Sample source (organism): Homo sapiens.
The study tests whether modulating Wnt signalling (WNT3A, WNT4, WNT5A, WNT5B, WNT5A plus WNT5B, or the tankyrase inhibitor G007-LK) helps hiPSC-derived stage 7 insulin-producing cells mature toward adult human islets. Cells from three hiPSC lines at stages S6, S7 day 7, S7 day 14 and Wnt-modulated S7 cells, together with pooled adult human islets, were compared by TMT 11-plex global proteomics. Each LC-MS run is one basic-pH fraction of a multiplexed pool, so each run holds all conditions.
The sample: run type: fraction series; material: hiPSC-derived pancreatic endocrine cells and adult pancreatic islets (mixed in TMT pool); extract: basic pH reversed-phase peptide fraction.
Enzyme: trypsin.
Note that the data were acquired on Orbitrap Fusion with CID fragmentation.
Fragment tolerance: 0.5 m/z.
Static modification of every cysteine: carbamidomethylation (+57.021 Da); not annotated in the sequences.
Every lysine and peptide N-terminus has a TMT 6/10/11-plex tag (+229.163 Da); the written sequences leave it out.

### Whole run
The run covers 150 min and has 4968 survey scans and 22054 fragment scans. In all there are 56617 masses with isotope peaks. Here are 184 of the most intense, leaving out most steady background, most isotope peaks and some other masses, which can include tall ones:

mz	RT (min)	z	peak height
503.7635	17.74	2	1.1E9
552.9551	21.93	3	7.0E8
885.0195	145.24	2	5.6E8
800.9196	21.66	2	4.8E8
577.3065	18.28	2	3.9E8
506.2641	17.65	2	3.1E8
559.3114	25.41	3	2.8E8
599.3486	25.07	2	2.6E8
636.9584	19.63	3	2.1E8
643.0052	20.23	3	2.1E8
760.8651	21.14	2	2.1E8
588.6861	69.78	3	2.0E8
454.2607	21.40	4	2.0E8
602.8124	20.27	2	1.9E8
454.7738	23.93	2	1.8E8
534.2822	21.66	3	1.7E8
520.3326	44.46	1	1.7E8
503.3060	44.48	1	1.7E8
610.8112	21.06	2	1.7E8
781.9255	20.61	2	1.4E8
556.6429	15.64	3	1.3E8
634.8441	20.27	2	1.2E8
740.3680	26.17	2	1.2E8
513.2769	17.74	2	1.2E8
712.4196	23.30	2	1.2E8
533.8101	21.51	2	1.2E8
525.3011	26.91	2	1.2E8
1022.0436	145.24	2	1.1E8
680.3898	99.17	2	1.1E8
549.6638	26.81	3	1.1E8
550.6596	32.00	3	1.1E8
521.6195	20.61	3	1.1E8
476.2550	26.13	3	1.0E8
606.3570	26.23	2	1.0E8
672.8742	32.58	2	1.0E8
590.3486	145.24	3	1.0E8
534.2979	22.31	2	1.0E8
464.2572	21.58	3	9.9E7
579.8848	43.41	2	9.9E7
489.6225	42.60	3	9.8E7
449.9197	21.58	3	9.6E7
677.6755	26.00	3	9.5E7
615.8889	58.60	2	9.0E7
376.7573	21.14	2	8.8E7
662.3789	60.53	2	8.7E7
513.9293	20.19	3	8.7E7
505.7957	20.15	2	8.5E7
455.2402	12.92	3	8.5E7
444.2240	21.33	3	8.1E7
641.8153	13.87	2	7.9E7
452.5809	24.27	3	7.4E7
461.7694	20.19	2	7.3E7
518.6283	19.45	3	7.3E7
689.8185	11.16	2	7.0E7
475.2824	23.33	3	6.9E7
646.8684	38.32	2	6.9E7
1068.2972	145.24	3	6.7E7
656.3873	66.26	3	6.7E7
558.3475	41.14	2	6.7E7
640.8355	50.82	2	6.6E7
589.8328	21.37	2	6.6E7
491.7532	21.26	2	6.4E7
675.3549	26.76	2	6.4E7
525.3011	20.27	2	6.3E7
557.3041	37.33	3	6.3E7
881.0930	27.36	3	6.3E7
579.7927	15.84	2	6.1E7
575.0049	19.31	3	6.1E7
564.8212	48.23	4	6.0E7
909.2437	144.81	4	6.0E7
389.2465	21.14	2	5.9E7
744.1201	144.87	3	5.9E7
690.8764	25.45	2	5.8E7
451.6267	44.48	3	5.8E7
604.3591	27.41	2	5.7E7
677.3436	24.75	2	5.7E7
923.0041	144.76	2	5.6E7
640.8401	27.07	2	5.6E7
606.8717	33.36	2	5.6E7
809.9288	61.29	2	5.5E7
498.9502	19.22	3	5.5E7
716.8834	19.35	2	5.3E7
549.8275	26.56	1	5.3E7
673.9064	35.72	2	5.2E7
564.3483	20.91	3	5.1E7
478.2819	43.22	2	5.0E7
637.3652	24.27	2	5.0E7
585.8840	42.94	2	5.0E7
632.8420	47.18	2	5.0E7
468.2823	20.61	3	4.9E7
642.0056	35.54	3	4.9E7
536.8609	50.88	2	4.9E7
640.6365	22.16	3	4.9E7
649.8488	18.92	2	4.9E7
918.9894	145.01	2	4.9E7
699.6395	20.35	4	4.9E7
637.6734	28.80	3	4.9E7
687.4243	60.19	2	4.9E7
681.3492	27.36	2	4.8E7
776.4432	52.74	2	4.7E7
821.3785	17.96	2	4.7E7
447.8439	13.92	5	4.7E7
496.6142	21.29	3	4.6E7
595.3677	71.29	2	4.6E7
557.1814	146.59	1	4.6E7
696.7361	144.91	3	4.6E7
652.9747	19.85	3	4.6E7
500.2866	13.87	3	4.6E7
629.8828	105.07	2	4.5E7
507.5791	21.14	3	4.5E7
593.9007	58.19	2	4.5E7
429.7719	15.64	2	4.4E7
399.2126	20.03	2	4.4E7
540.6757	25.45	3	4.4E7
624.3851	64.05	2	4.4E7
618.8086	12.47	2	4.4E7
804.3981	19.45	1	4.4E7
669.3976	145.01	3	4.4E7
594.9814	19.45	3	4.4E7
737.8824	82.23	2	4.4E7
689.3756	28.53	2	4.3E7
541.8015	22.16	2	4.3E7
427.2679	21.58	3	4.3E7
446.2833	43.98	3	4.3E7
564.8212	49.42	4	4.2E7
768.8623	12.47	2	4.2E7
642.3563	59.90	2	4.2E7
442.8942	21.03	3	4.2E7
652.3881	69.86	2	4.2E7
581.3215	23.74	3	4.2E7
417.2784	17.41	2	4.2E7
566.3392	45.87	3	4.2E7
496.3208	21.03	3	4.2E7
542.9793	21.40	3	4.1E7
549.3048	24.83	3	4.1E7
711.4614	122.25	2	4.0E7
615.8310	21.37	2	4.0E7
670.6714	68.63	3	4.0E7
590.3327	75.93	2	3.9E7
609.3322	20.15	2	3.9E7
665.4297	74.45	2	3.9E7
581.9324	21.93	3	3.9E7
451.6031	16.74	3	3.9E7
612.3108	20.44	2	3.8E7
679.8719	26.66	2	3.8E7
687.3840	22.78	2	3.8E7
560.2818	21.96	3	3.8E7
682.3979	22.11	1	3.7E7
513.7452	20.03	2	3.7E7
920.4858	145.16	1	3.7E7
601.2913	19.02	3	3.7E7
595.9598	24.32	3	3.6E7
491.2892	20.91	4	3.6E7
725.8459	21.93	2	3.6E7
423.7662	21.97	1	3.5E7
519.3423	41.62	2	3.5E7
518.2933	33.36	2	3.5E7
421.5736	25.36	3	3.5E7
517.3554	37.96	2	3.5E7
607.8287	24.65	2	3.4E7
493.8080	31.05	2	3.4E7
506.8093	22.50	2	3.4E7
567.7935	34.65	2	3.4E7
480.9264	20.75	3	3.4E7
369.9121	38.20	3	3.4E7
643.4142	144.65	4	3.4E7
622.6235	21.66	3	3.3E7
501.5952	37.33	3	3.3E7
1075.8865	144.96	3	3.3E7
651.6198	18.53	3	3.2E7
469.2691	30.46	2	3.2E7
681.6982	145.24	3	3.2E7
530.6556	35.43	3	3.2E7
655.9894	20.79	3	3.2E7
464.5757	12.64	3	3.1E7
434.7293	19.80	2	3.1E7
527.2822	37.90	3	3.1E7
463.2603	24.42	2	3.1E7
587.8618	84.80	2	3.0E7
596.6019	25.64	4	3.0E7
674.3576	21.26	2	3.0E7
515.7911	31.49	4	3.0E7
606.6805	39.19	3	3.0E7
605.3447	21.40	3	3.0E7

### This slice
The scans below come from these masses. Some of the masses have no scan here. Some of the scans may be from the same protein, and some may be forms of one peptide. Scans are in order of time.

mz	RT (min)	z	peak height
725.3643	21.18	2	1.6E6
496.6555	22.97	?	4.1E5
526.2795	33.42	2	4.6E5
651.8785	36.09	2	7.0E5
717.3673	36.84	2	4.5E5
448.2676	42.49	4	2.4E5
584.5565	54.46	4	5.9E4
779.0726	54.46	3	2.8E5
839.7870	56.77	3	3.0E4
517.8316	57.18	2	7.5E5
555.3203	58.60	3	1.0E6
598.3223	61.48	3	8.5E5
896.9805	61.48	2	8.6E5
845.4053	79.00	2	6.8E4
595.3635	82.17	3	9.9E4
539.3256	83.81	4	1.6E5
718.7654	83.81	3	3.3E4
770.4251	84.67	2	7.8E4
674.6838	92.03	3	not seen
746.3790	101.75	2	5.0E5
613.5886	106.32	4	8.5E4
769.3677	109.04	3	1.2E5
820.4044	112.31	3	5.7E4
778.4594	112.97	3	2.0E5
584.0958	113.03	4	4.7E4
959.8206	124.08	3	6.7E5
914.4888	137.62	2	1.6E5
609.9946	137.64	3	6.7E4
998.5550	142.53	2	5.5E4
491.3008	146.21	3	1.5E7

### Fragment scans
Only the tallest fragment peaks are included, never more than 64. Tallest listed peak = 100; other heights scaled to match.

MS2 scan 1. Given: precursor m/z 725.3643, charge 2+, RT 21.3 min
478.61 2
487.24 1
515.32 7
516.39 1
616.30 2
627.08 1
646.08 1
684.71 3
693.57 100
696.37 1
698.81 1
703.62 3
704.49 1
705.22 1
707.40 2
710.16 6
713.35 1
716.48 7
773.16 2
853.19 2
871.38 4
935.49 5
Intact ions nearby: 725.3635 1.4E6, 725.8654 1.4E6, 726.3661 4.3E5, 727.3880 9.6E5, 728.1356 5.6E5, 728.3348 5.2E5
Candidate peptides:
#1 QEEGM[+15.9949]DLINR, strong, 90%
Ions assigned:
ion	m/z
precursor-H2O²⁺	716.48
y_4	515.32
b_6	935.49
y_4 iso1	516.39

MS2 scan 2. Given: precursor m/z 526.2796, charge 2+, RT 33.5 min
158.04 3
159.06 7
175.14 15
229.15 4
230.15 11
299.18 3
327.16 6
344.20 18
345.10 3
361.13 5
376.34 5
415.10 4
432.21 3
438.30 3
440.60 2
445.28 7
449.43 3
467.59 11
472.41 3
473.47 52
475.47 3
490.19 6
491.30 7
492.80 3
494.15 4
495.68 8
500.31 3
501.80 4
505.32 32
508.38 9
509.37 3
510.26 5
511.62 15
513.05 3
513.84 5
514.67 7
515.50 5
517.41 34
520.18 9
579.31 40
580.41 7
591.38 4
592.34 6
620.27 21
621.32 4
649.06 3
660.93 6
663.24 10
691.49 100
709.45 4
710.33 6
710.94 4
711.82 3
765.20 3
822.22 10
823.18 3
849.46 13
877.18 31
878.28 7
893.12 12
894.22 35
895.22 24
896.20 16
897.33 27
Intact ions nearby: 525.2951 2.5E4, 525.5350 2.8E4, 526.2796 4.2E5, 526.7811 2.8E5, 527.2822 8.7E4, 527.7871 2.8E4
Candidate peptides:
#1 GGEFAWR, very strong, 99%
Ions assigned:
ion	m/z
b_5	691.49
b_3	473.47
y_4	579.31
precursor-H2O²⁺	517.41
b_6	877.18
b_4	620.27
b_2	344.20
y_1	175.14
a_6	849.46
W immonium	159.06
a_3	445.28
b_6 iso1	878.28
y_4 iso1	580.41
y_2	361.13
b_4 iso1	621.32
y_1-NH3	158.04
y_3	432.21

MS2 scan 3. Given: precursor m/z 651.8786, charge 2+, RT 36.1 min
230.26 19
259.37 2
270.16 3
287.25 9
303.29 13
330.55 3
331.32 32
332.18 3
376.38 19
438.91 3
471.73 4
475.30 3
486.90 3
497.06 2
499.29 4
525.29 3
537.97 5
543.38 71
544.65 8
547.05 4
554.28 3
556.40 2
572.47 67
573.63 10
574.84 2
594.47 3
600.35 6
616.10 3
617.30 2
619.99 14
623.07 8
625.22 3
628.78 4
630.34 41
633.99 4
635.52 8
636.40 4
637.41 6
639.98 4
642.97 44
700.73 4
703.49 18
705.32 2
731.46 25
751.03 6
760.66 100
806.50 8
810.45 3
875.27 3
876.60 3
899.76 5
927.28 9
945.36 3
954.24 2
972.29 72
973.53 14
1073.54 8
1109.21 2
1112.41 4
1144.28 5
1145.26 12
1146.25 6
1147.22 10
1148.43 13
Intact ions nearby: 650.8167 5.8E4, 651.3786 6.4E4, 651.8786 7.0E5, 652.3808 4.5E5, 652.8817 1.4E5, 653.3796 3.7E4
Candidate peptides:
#1 TPDGMPVK, very strong, 99%
Ions assigned:
ion	m/z
y_5	760.66
b_3	543.38
y_3	572.47
precursor-H2O²⁺	642.97
b_1	331.32
b_5	731.46
y_1	376.38
y_4	703.49
a_1	303.29
y_3 iso1	573.63
b_4	600.35
y_7²⁺	486.90
b_3-H2O	525.29
y_2	475.30
b_6-H2O	810.45

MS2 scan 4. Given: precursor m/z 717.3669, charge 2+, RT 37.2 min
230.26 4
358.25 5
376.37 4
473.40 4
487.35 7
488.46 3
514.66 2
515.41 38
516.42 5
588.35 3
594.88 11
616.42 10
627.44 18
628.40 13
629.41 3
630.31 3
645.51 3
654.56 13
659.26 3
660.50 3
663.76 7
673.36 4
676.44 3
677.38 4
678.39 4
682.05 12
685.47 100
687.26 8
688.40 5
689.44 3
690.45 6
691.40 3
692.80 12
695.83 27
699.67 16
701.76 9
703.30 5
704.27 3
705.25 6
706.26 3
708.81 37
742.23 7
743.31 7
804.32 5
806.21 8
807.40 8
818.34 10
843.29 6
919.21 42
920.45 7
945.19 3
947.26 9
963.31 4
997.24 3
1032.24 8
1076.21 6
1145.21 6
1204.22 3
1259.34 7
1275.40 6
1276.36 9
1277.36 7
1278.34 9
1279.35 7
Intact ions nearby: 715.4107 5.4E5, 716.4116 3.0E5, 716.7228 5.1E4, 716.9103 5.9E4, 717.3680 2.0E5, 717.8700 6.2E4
Candidate peptides:
#1 QEEGMDLINR, very strong, 99%
Ions assigned:
ion	m/z
b_6	919.21
y_4	515.41
y_7	818.34
b_3	616.42
y_8	947.26
b_7	1032.24
b_9	1259.34
b_2	487.35
y_6-H2O	743.31
b_1	358.25
b_5	804.32
y_4 iso1	516.42
b_4	673.36
y_5	630.31
b_2 iso1	488.46

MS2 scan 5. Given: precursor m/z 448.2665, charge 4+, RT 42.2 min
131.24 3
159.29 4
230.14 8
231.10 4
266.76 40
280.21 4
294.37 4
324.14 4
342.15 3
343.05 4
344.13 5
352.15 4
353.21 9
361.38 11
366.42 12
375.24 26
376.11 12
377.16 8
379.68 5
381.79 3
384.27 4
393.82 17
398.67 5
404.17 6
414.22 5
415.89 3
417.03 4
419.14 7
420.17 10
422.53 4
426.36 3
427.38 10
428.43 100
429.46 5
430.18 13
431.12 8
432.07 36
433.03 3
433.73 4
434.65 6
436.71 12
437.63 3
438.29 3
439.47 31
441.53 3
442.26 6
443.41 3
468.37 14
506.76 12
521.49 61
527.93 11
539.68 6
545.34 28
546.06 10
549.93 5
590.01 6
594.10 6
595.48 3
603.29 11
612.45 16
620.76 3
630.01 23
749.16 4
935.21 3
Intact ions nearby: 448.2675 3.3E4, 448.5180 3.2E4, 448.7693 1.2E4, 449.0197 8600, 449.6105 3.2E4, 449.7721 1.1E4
Candidate peptides:
#1 LAPTHWPPEKR, very strong, 99%
Ions assigned:
ion	m/z
y_5²⁺	428.43
y_6²⁺	521.49
y_2²⁺	266.76
b_5²⁺	375.24
b_9²⁺	630.01
y_7³⁺	393.82
b_4	612.45
b_6²⁺	468.37
b_5-H2O²⁺	366.42
y_8³⁺	427.38
y_7²⁺	590.01
b_2	414.22
W immonium	159.29

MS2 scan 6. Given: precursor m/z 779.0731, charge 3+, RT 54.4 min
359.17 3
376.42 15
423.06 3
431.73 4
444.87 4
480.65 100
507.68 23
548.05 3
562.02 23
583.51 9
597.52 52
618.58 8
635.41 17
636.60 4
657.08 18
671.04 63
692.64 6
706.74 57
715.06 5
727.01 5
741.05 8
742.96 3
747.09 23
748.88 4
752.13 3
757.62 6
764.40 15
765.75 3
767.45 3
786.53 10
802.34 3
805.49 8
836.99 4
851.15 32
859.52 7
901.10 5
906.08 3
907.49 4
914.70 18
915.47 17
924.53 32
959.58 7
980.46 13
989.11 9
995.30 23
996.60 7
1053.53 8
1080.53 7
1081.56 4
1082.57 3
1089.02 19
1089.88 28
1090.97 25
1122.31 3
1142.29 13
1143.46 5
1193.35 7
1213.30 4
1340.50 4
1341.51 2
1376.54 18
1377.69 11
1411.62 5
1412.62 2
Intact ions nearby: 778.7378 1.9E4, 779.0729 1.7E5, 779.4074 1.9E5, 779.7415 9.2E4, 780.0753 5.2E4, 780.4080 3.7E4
Candidate peptides:
#1 EKQDYAFACEQMK, very strong, 99%
Ions assigned:
ion	m/z
b_4²⁺	480.65
b_7²⁺	671.04
b_8²⁺	706.74
b_6²⁺	597.52
y_5	924.53
b_10²⁺	851.15
y_6	995.30
b_5²⁺	562.02
y_9	1376.54
y_3	635.41
y_1	376.42
y_4	764.40
y_9 iso1	1377.69
b_9²⁺	786.53
y_12²⁺	989.11
b_4	959.58
b_8	1411.62
y_5-NH3	907.49
y_3 iso1	636.60
b_8 iso1	1412.62

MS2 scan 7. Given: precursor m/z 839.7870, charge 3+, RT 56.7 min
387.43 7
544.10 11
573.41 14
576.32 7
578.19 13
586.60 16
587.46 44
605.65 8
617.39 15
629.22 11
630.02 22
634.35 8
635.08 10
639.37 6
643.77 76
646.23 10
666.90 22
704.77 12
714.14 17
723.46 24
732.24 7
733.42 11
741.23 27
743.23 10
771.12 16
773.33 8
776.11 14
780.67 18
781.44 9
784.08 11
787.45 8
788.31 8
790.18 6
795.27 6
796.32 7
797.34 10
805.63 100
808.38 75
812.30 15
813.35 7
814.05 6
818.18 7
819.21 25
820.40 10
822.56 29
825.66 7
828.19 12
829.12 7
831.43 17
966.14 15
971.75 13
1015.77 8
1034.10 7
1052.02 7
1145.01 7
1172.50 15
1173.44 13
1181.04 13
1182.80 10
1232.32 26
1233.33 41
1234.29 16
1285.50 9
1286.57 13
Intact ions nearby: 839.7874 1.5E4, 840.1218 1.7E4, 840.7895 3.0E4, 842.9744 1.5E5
Candidate peptides:
#1 WKPSQSLPTTNSGVSAQDR, very strong, 98%
Ions assigned:
ion	m/z
b_7²⁺	643.77
y_12	1232.32
y_8	819.21
y_15²⁺	780.67
y_7-H2O	714.14
b_6	1172.50
b_14²⁺	971.75
b_6 iso1	1173.44
b_9-H2O²⁺	733.42
y_8 iso1	820.40
b_7	1285.50
b_2	773.33
y_5	576.32
y_7	732.24

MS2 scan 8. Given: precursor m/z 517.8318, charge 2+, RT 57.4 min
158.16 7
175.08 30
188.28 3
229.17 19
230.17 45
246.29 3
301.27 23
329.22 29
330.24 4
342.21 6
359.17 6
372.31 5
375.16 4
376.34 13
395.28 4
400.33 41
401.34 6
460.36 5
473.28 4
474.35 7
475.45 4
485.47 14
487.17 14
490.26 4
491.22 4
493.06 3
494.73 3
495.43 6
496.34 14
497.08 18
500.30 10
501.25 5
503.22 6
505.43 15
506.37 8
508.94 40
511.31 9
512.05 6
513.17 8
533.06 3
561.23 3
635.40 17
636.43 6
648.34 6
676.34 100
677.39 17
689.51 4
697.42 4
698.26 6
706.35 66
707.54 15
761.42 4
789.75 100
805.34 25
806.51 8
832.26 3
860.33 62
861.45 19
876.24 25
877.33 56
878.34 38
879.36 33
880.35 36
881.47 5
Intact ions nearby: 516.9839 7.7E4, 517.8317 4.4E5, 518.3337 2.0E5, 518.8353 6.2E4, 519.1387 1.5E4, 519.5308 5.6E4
Candidate peptides:
#1 VALYIAR, very strong, 99%
Ions assigned:
ion	m/z
b_4	676.34
y_6	706.35
b_6	860.33
b_2	400.33
precursor-H2O²⁺	508.94
y_1	175.08
b_1	329.22
a_1	301.27
b_6 iso1	861.45
y_2-NH3	229.17
b_4 iso1	677.39
y_5	635.40
y_6 iso1	707.54
a_3	485.47
b_3	513.17
y_1-NH3	158.16
y_5 iso1	636.43
y_3	359.17
b_2 iso1	401.34
y_3-NH3	342.21
b_3-H2O	495.43
a_2	372.31
y_2	246.29

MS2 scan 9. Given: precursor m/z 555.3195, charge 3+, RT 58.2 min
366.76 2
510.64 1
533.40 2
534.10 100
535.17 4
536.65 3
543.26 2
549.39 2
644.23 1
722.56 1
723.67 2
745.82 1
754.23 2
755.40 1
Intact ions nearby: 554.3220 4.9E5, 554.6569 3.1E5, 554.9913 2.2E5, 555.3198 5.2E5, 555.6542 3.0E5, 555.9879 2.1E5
Candidate peptides:
#1 AEM[+15.9949]LLEEAKR, weak, 60%
Ions assigned:
ion	m/z
y_4²⁺	366.76

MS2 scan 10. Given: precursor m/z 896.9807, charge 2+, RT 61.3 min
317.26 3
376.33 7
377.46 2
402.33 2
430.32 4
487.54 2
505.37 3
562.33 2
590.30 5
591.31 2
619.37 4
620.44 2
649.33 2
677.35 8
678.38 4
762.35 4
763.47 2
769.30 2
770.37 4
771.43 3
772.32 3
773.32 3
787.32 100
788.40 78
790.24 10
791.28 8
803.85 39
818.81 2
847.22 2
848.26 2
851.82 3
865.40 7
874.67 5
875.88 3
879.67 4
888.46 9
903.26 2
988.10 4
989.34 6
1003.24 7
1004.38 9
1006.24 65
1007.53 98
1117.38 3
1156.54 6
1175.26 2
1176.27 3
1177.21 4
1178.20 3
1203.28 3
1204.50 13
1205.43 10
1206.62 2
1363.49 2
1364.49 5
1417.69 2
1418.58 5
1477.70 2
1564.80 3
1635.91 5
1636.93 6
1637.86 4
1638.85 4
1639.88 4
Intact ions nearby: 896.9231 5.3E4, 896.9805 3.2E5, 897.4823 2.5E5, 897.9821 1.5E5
Candidate peptides:
#1 SLCSITDPANEK, very strong, 99%
Ions assigned:
ion	m/z
y_5	787.32
b_7	1006.24
b_5	790.24
b_4	677.35
y_1	376.33
b_9-H2O	1156.54
b_3	590.30
a_5	762.35
y_5-NH3	770.37
b_2	430.32
b_4 iso1	678.38
y_3	619.37
b_1	317.26
y_2	505.37
b_5-H2O	772.32
y_5-NH3 iso1	771.43
b_3 iso1	591.31
y_10	1363.49
y_5-H2O	769.30
b_11	1417.69
a_3	562.33
y_1 iso1	377.46
y_3 iso1	620.44

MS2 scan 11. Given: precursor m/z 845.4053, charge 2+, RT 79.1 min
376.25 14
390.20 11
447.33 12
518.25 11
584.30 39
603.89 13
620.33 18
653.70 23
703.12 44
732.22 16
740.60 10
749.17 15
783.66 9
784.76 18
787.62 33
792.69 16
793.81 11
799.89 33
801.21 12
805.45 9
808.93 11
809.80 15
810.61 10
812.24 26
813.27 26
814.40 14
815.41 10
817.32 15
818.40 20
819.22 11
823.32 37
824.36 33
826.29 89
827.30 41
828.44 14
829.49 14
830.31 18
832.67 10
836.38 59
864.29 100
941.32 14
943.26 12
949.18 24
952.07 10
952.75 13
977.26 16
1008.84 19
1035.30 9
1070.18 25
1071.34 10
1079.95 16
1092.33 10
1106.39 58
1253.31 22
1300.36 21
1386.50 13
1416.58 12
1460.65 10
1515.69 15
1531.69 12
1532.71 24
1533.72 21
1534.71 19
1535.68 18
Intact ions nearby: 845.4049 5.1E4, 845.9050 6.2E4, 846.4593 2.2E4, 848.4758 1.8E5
Candidate peptides:
#1 CTEEDLEFYVR, very strong, 99%
Ions assigned:
ion	m/z
b_5	864.29
y_6	826.29
precursor-H2O²⁺	836.38
b_7	1106.39
y_6 iso1	827.30
y_4	584.30
y_8	1070.18
b_8	1253.31
y_10	1300.36
b_3	620.33
b_6	977.26
b_10	1515.69
b_4	749.17
y_7	941.32
b_9	1416.58
b_1	390.20
y_8 iso1	1071.34

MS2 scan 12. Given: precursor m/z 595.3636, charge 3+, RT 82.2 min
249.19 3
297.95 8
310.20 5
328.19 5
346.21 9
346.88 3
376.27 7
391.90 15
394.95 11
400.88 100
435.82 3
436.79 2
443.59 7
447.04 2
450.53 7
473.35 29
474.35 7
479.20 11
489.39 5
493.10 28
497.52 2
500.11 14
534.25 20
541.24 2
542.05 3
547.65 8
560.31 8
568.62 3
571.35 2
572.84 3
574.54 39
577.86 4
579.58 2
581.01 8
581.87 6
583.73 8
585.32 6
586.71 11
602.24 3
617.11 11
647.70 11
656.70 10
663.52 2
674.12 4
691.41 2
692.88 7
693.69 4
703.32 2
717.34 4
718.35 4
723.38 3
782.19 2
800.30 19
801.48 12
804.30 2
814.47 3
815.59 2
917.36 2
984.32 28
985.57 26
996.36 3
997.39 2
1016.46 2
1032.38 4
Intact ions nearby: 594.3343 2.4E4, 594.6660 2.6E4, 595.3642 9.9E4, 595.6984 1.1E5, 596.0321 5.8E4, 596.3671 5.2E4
Candidate peptides:
#1 AVPPPPPVPTEPK, very strong, 99%
Ions assigned:
ion	m/z
y_5²⁺	400.88
y_2	473.35
b_8²⁺	493.10
b_8	984.32
y_5	800.30
y_5 iso1	801.48
y_9-H2O²⁺	586.71
b_3-H2O	479.20
b_6²⁺	394.95
b_11²⁺	656.70
b_5²⁺	346.21
y_2 iso1	474.35
y_1	376.27
y_11²⁺	692.88
y_7	996.36
y_3	602.24
b_5	691.41
y_4	703.32
y_7 iso1	997.39

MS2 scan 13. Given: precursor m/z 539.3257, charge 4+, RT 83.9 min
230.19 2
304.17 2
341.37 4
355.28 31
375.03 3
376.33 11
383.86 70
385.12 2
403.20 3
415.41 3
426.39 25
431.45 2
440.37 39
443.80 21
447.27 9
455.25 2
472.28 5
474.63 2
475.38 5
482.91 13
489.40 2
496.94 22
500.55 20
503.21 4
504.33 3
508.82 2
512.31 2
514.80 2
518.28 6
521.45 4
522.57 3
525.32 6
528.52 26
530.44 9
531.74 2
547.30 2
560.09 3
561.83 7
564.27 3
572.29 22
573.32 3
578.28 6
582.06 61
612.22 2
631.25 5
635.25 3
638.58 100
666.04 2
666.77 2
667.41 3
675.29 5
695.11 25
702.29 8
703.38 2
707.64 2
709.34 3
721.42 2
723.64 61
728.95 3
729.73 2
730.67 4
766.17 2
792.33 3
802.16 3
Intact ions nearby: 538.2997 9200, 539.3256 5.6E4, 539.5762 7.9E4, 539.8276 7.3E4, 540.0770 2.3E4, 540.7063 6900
Candidate peptides:
#1 NVEHGIIYIGKPSLR, very strong, 99%
Ions assigned:
ion	m/z
y_9²⁺	638.58
b_5²⁺	383.86
y_11²⁺	723.64
y_8²⁺	582.06
b_6²⁺	440.37
b_4²⁺	355.28
y_12³⁺	528.52
y_10²⁺	695.11
b_2-NH3 or y_9³⁺	426.39
b_7²⁺	496.94
b_3	572.29
y_6²⁺	443.80
y_7²⁺	500.55
y_11³⁺	482.91
y_4	472.28
b_3 iso1	573.32
b_4	709.34

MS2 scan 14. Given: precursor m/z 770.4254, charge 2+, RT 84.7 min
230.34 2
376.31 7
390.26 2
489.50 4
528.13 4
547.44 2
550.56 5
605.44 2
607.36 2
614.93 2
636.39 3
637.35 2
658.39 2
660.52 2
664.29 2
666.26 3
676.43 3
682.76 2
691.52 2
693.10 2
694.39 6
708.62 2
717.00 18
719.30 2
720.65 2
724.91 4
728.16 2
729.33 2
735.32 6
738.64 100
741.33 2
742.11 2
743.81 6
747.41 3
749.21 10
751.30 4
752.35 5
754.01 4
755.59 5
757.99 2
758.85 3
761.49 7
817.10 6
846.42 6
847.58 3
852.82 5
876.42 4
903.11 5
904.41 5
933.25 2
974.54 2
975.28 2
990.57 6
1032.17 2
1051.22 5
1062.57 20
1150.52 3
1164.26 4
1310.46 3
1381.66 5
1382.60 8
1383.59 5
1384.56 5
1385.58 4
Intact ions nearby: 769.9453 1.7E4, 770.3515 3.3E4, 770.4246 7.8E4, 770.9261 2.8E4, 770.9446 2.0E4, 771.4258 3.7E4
Candidate peptides:
#1 CCGSPLFLK, very strong, 99%
Ions assigned:
ion	m/z
y_4	749.21
y_1	376.31
precursor-H2O²⁺	761.49
y_5	846.42
y_7	990.57
b_4	694.39
b_6	904.41
y_2	489.50
a_6	876.42
y_3	636.39
y_8	1150.52
a_4	666.26
y_5 iso1	847.58
y_3 iso1	637.35

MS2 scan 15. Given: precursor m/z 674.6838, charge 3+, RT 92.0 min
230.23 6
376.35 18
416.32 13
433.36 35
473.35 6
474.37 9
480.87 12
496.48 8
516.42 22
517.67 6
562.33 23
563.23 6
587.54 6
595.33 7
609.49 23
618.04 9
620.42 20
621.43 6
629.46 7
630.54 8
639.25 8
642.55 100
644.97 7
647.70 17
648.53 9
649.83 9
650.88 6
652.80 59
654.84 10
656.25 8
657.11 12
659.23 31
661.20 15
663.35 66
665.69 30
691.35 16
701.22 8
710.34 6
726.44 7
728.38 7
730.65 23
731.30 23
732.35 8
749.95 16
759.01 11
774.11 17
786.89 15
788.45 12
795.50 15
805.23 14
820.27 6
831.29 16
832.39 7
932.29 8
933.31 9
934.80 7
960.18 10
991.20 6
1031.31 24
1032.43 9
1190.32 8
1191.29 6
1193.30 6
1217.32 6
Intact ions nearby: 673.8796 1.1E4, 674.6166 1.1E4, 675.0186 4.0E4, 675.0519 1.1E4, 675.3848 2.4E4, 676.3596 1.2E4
Candidate peptides:
#1 NLGM[+15.9949]AVEAWNEEGK, very strong, 99%
Ions assigned:
ion	m/z
y_2	433.36
b_8	1031.31
b_9²⁺	609.49
b_11²⁺	730.65
y_3	562.33
b_8²⁺	516.42
y_1	376.35
b_6	831.29
y_4	691.35
b_4	661.20
b_12²⁺	795.50
y_5	805.23
b_6²⁺ or y_2-NH3	416.32
b_7²⁺	480.87
b_8 iso1	1032.43
b_6 iso1	832.39
y_3 iso1	563.23

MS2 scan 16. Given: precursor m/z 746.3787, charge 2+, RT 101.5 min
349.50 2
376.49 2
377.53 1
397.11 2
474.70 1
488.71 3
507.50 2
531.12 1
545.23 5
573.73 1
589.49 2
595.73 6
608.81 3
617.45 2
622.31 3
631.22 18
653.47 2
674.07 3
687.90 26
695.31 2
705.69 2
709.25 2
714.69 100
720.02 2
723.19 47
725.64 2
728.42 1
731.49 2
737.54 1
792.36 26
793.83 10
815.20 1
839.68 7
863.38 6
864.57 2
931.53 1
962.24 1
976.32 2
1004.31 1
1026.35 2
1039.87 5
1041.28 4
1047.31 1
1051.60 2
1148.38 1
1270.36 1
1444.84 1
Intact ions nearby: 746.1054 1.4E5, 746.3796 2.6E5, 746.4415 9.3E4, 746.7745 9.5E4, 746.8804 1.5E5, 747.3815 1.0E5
Candidate peptides:
#1 FM[+15.9949]EPYIFGSR, strong, 90%
Ions assigned:
ion	m/z
y_7	839.68

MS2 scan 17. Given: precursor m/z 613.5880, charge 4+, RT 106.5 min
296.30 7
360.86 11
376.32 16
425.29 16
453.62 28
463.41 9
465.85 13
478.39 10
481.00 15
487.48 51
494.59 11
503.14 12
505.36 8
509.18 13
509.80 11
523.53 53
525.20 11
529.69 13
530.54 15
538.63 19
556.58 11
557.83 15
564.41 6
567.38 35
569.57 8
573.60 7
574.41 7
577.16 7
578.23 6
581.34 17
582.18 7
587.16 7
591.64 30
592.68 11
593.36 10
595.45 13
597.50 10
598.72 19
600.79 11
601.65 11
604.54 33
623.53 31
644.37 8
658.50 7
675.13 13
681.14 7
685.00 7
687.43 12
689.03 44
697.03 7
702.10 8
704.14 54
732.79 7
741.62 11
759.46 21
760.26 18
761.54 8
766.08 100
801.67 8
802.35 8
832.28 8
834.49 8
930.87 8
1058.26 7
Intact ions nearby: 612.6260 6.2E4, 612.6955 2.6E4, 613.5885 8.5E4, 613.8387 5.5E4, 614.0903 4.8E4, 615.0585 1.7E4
Candidate peptides:
#1 LKTEDSLMPEEEFLRR, very strong, 99%
Ions assigned:
ion	m/z
y_11²⁺	704.14
b_5²⁺	523.53
b_8²⁺	689.03
b_7²⁺	623.53
y_4	591.64
y_8²⁺	538.63
y_6²⁺	425.29
b_4²⁺	465.85
y_5²⁺	360.86
y_4 iso1	592.68
b_3	801.67
y_12²⁺	761.54
y_4-NH3	574.41
y_4²⁺	296.30

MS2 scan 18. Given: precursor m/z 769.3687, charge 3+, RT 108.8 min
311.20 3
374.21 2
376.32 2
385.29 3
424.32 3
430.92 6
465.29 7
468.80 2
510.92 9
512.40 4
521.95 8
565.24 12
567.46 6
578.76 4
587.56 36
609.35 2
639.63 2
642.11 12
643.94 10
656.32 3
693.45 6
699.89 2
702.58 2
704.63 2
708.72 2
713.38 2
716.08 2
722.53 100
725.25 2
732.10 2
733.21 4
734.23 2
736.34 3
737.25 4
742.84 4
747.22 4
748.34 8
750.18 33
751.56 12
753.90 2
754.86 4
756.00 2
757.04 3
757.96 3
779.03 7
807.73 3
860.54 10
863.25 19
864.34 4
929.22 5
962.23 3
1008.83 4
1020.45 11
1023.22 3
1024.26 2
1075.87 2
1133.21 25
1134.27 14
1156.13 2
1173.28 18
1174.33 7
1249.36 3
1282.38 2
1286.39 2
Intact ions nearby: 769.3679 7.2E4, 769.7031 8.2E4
Candidate peptides:
#1 ATGQCLCLPNVIGQN[+0.9840]CDR, strong, 95%
Ions assigned:
ion	m/z
b_11²⁺	722.53
y_10²⁺	587.56
y_6	750.18
b_8	1133.21
y_7	863.25
y_10	1173.28
b_8 iso1	1134.27
y_4	565.24
b_7	1020.45
y_11²⁺	643.94
y_14²⁺ or b_6	860.54
b_7²⁺	510.92
y_10 iso1	1174.33
b_12²⁺	779.03
b_5	747.22
y_6-NH3	733.21
y_7 iso1	864.34
y_8	962.23
y_6-NH3 iso1	734.23

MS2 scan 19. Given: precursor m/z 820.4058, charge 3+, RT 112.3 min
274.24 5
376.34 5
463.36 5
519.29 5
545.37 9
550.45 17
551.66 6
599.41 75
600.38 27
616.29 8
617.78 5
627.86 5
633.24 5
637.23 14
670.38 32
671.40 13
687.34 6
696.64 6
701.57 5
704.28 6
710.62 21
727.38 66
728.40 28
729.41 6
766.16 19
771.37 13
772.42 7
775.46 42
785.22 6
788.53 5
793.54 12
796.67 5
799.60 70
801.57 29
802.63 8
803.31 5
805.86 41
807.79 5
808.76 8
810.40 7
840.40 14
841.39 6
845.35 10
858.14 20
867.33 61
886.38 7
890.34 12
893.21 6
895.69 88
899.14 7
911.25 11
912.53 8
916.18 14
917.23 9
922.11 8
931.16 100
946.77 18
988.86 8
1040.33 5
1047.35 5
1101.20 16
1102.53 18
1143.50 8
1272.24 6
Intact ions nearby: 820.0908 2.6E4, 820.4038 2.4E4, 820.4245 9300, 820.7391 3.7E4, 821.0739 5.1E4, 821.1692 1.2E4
Candidate peptides:
#1 EGEAGGDAGQGGGFEALGAPLDVR, very strong, 99%
Ions assigned:
ion	m/z
b_19²⁺	931.16
b_18²⁺	895.69
y_5	599.41
y_7	727.38
b_17²⁺	867.33
y_6	670.38
b_16-H2O²⁺	801.57
y_7 iso1	728.40
y_5 iso1	600.38
b_14²⁺	710.62
b_17-H2O²⁺	858.14
b_10	1101.20
b_8	916.18
b_13²⁺	637.23
y_8	840.40
y_6 iso1	671.40
y_9	911.25
b_7	845.35
b_3	545.37
b_8 iso1	917.23
b_23²⁺	1143.50
b_19-H2O²⁺ or y_20²⁺	922.11
b_4	616.29
b_18-H2O²⁺	886.38
b_16²⁺	810.40
y_8 iso1	841.39
y_2	274.24
y_10	1040.33
y_17²⁺	807.79
b_13-H2O²⁺	627.86

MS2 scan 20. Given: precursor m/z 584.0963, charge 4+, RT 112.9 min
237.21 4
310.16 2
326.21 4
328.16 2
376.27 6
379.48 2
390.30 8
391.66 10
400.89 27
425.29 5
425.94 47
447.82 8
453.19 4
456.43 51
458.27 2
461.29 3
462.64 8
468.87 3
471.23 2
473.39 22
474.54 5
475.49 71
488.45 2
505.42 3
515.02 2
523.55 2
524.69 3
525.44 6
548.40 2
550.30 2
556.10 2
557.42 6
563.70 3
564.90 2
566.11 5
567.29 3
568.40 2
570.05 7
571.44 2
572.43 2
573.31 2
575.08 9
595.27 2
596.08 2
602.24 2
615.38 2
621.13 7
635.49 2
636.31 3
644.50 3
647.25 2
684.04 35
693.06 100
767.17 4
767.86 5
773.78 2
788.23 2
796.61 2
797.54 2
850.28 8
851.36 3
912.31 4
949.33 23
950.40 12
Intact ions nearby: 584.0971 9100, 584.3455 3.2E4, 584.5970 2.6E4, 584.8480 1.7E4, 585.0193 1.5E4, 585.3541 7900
Relative to scan 12, this peptide measures about 549.29 Da heavier. Recurring here: that scan's y_1, y_2, y_3, y_5²⁺ and y_11²⁺.
Candidate peptides:
#1 PAGPVQAVPPPPPVPTEPK, strong, 90%
Ions assigned:
ion	m/z
y_11²⁺	693.06
b_8²⁺	475.49
b_7²⁺	425.94
y_11-H2O²⁺	684.04
y_5²⁺	400.89
b_8	949.33
y_2	473.39
b_8 iso1	950.40
b_7	850.28
y_1	376.27
y_2 iso1	474.54
y_10²⁺	644.50
b_7 iso1	851.36
y_3	602.24

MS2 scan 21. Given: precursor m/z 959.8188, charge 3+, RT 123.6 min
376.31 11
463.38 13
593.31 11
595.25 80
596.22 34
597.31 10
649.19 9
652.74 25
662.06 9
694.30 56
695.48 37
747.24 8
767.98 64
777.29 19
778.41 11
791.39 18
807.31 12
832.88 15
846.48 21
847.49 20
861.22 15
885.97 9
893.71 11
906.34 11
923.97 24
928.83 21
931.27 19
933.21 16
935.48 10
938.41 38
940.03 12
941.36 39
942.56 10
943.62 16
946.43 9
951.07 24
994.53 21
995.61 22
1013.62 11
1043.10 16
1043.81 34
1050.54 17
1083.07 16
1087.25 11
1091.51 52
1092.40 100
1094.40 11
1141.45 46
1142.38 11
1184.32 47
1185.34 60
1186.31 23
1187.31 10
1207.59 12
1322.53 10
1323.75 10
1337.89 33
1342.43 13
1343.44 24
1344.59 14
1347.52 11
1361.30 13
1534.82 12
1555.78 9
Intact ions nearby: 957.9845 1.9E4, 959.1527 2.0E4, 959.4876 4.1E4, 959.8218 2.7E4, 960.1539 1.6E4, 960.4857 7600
Candidate peptides: none found

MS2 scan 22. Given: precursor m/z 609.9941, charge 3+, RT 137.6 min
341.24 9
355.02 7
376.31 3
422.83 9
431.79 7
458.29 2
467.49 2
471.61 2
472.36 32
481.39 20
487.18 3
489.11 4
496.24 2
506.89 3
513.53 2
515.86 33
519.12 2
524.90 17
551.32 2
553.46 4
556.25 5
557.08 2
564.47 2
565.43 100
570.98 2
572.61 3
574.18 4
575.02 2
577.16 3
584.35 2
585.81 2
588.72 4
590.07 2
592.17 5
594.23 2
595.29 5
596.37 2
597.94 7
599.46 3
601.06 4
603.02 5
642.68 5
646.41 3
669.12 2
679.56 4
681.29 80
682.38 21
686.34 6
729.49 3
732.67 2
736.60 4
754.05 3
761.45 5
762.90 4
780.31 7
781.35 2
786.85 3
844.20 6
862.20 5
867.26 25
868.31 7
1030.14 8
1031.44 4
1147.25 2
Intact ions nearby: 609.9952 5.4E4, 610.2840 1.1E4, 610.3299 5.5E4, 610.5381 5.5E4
Candidate peptides:
#1 SDTIDTVSVPYVFR, very strong, 99%
Ions assigned:
ion	m/z
b_9-H2O²⁺	565.43
y_5	681.29
b_8-H2O²⁺	515.86
b_7-H2O²⁺	472.36
y_7	867.26
y_5 iso1	682.38
b_7²⁺	481.39
b_8²⁺	524.90
y_5²⁺	341.24
y_7 iso1	868.31
y_6	780.31
b_6	862.20
y_6 iso1	781.35

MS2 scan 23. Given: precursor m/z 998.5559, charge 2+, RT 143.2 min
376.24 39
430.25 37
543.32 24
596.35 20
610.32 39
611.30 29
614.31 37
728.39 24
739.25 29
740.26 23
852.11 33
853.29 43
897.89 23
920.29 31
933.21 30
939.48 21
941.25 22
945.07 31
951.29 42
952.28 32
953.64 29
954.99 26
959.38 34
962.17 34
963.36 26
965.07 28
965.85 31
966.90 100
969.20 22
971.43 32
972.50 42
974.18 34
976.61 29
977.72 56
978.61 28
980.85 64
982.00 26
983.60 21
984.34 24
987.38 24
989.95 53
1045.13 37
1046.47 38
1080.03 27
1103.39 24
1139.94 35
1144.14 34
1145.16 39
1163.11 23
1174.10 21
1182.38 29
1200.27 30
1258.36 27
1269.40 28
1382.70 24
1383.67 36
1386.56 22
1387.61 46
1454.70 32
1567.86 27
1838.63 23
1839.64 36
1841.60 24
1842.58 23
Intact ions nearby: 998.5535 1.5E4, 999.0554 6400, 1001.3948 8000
Candidate peptides:
#1 AELANSTEVLESFK, very strong, 99%
Ions assigned:
ion	m/z
y_6	951.29
y_3	610.32
y_1	376.24
b_2	430.25
b_4	614.31
y_5	852.11
y_6 iso1	952.28
y_4	739.25
b_3	543.32
b_5	728.39
y_10	1382.70
b_11	1386.56
b_4-H2O	596.35

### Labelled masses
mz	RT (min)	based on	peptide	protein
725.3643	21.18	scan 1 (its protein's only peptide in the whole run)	QEEGM[+15.9949]DLINR	PABIR1 (rests on one peptide)
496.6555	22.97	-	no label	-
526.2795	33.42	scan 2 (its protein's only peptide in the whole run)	GGEFAWR	MDN1 (rests on one peptide)
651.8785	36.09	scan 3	TPDGMPVK	RBM6
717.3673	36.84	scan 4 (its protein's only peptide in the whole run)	QEEGMDLINR	PABIR1 (rests on one peptide)
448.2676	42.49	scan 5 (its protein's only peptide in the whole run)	LAPTHWPPEKR	POFUT1 (rests on one peptide)
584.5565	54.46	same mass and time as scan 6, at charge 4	EKQDYAFACEQMK	LENG8
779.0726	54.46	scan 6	EKQDYAFACEQMK	LENG8
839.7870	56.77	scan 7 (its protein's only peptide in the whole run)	WKPSQSLPTTNSGVSAQDR	NEDD9 (rests on one peptide)
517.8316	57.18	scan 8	VALYIAR	AACS
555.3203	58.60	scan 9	AEM[+15.9949]LLEEAKR (uncertain)	LAMB1, if the peptide is right
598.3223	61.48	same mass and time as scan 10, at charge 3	SLCSITDPANEK	RAP1GDS1
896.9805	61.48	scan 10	SLCSITDPANEK	RAP1GDS1
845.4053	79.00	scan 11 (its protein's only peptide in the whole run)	CTEEDLEFYVR	IFT52 (rests on one peptide)
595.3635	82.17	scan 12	AVPPPPPVPTEPK	SF3A1
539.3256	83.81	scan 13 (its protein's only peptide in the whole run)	NVEHGIIYIGKPSLR	MICU2 (rests on one peptide)
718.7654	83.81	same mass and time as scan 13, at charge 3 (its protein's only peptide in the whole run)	NVEHGIIYIGKPSLR	MICU2 (rests on one peptide)
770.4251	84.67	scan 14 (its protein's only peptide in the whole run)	CCGSPLFLK	ABCA2 (rests on one peptide)
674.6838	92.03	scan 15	NLGM[+15.9949]AVEAWNEEGK	AACS
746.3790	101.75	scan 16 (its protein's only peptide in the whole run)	FM[+15.9949]EPYIFGSR	MRPS2 (rests on one peptide)
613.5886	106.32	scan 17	LKTEDSLMPEEEFLRR	SF3A1
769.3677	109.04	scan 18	ATGQCLCLPNVIGQN[+0.9840]CDR	LAMB1
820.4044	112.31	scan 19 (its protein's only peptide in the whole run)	EGEAGGDAGQGGGFEALGAPLDVR	KBTBD11 (rests on one peptide)
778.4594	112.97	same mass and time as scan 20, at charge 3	PAGPVQAVPPPPPVPTEPK	SF3A1
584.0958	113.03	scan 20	PAGPVQAVPPPPPVPTEPK	SF3A1
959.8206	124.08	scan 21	no label	-
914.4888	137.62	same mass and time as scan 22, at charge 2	SDTIDTVSVPYVFR	POLR1B
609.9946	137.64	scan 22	SDTIDTVSVPYVFR	POLR1B
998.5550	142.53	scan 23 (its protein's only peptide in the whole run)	AELANSTEVLESFK	INTS10 (rests on one peptide)
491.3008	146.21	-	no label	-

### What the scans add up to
- Scans 8 and 15: 2 peptides of Acetoacetyl-CoA synthetase (AACS, Q86V21). These scans cover residues 114-120 and 463-476 of its 672 residues.
- Scans 12, 17 and 20: 3 peptides of Splicing factor 3A subunit 1 (SF3A1, Q15459). These scans cover residues 2-20 and 685-700 of its 793 residues.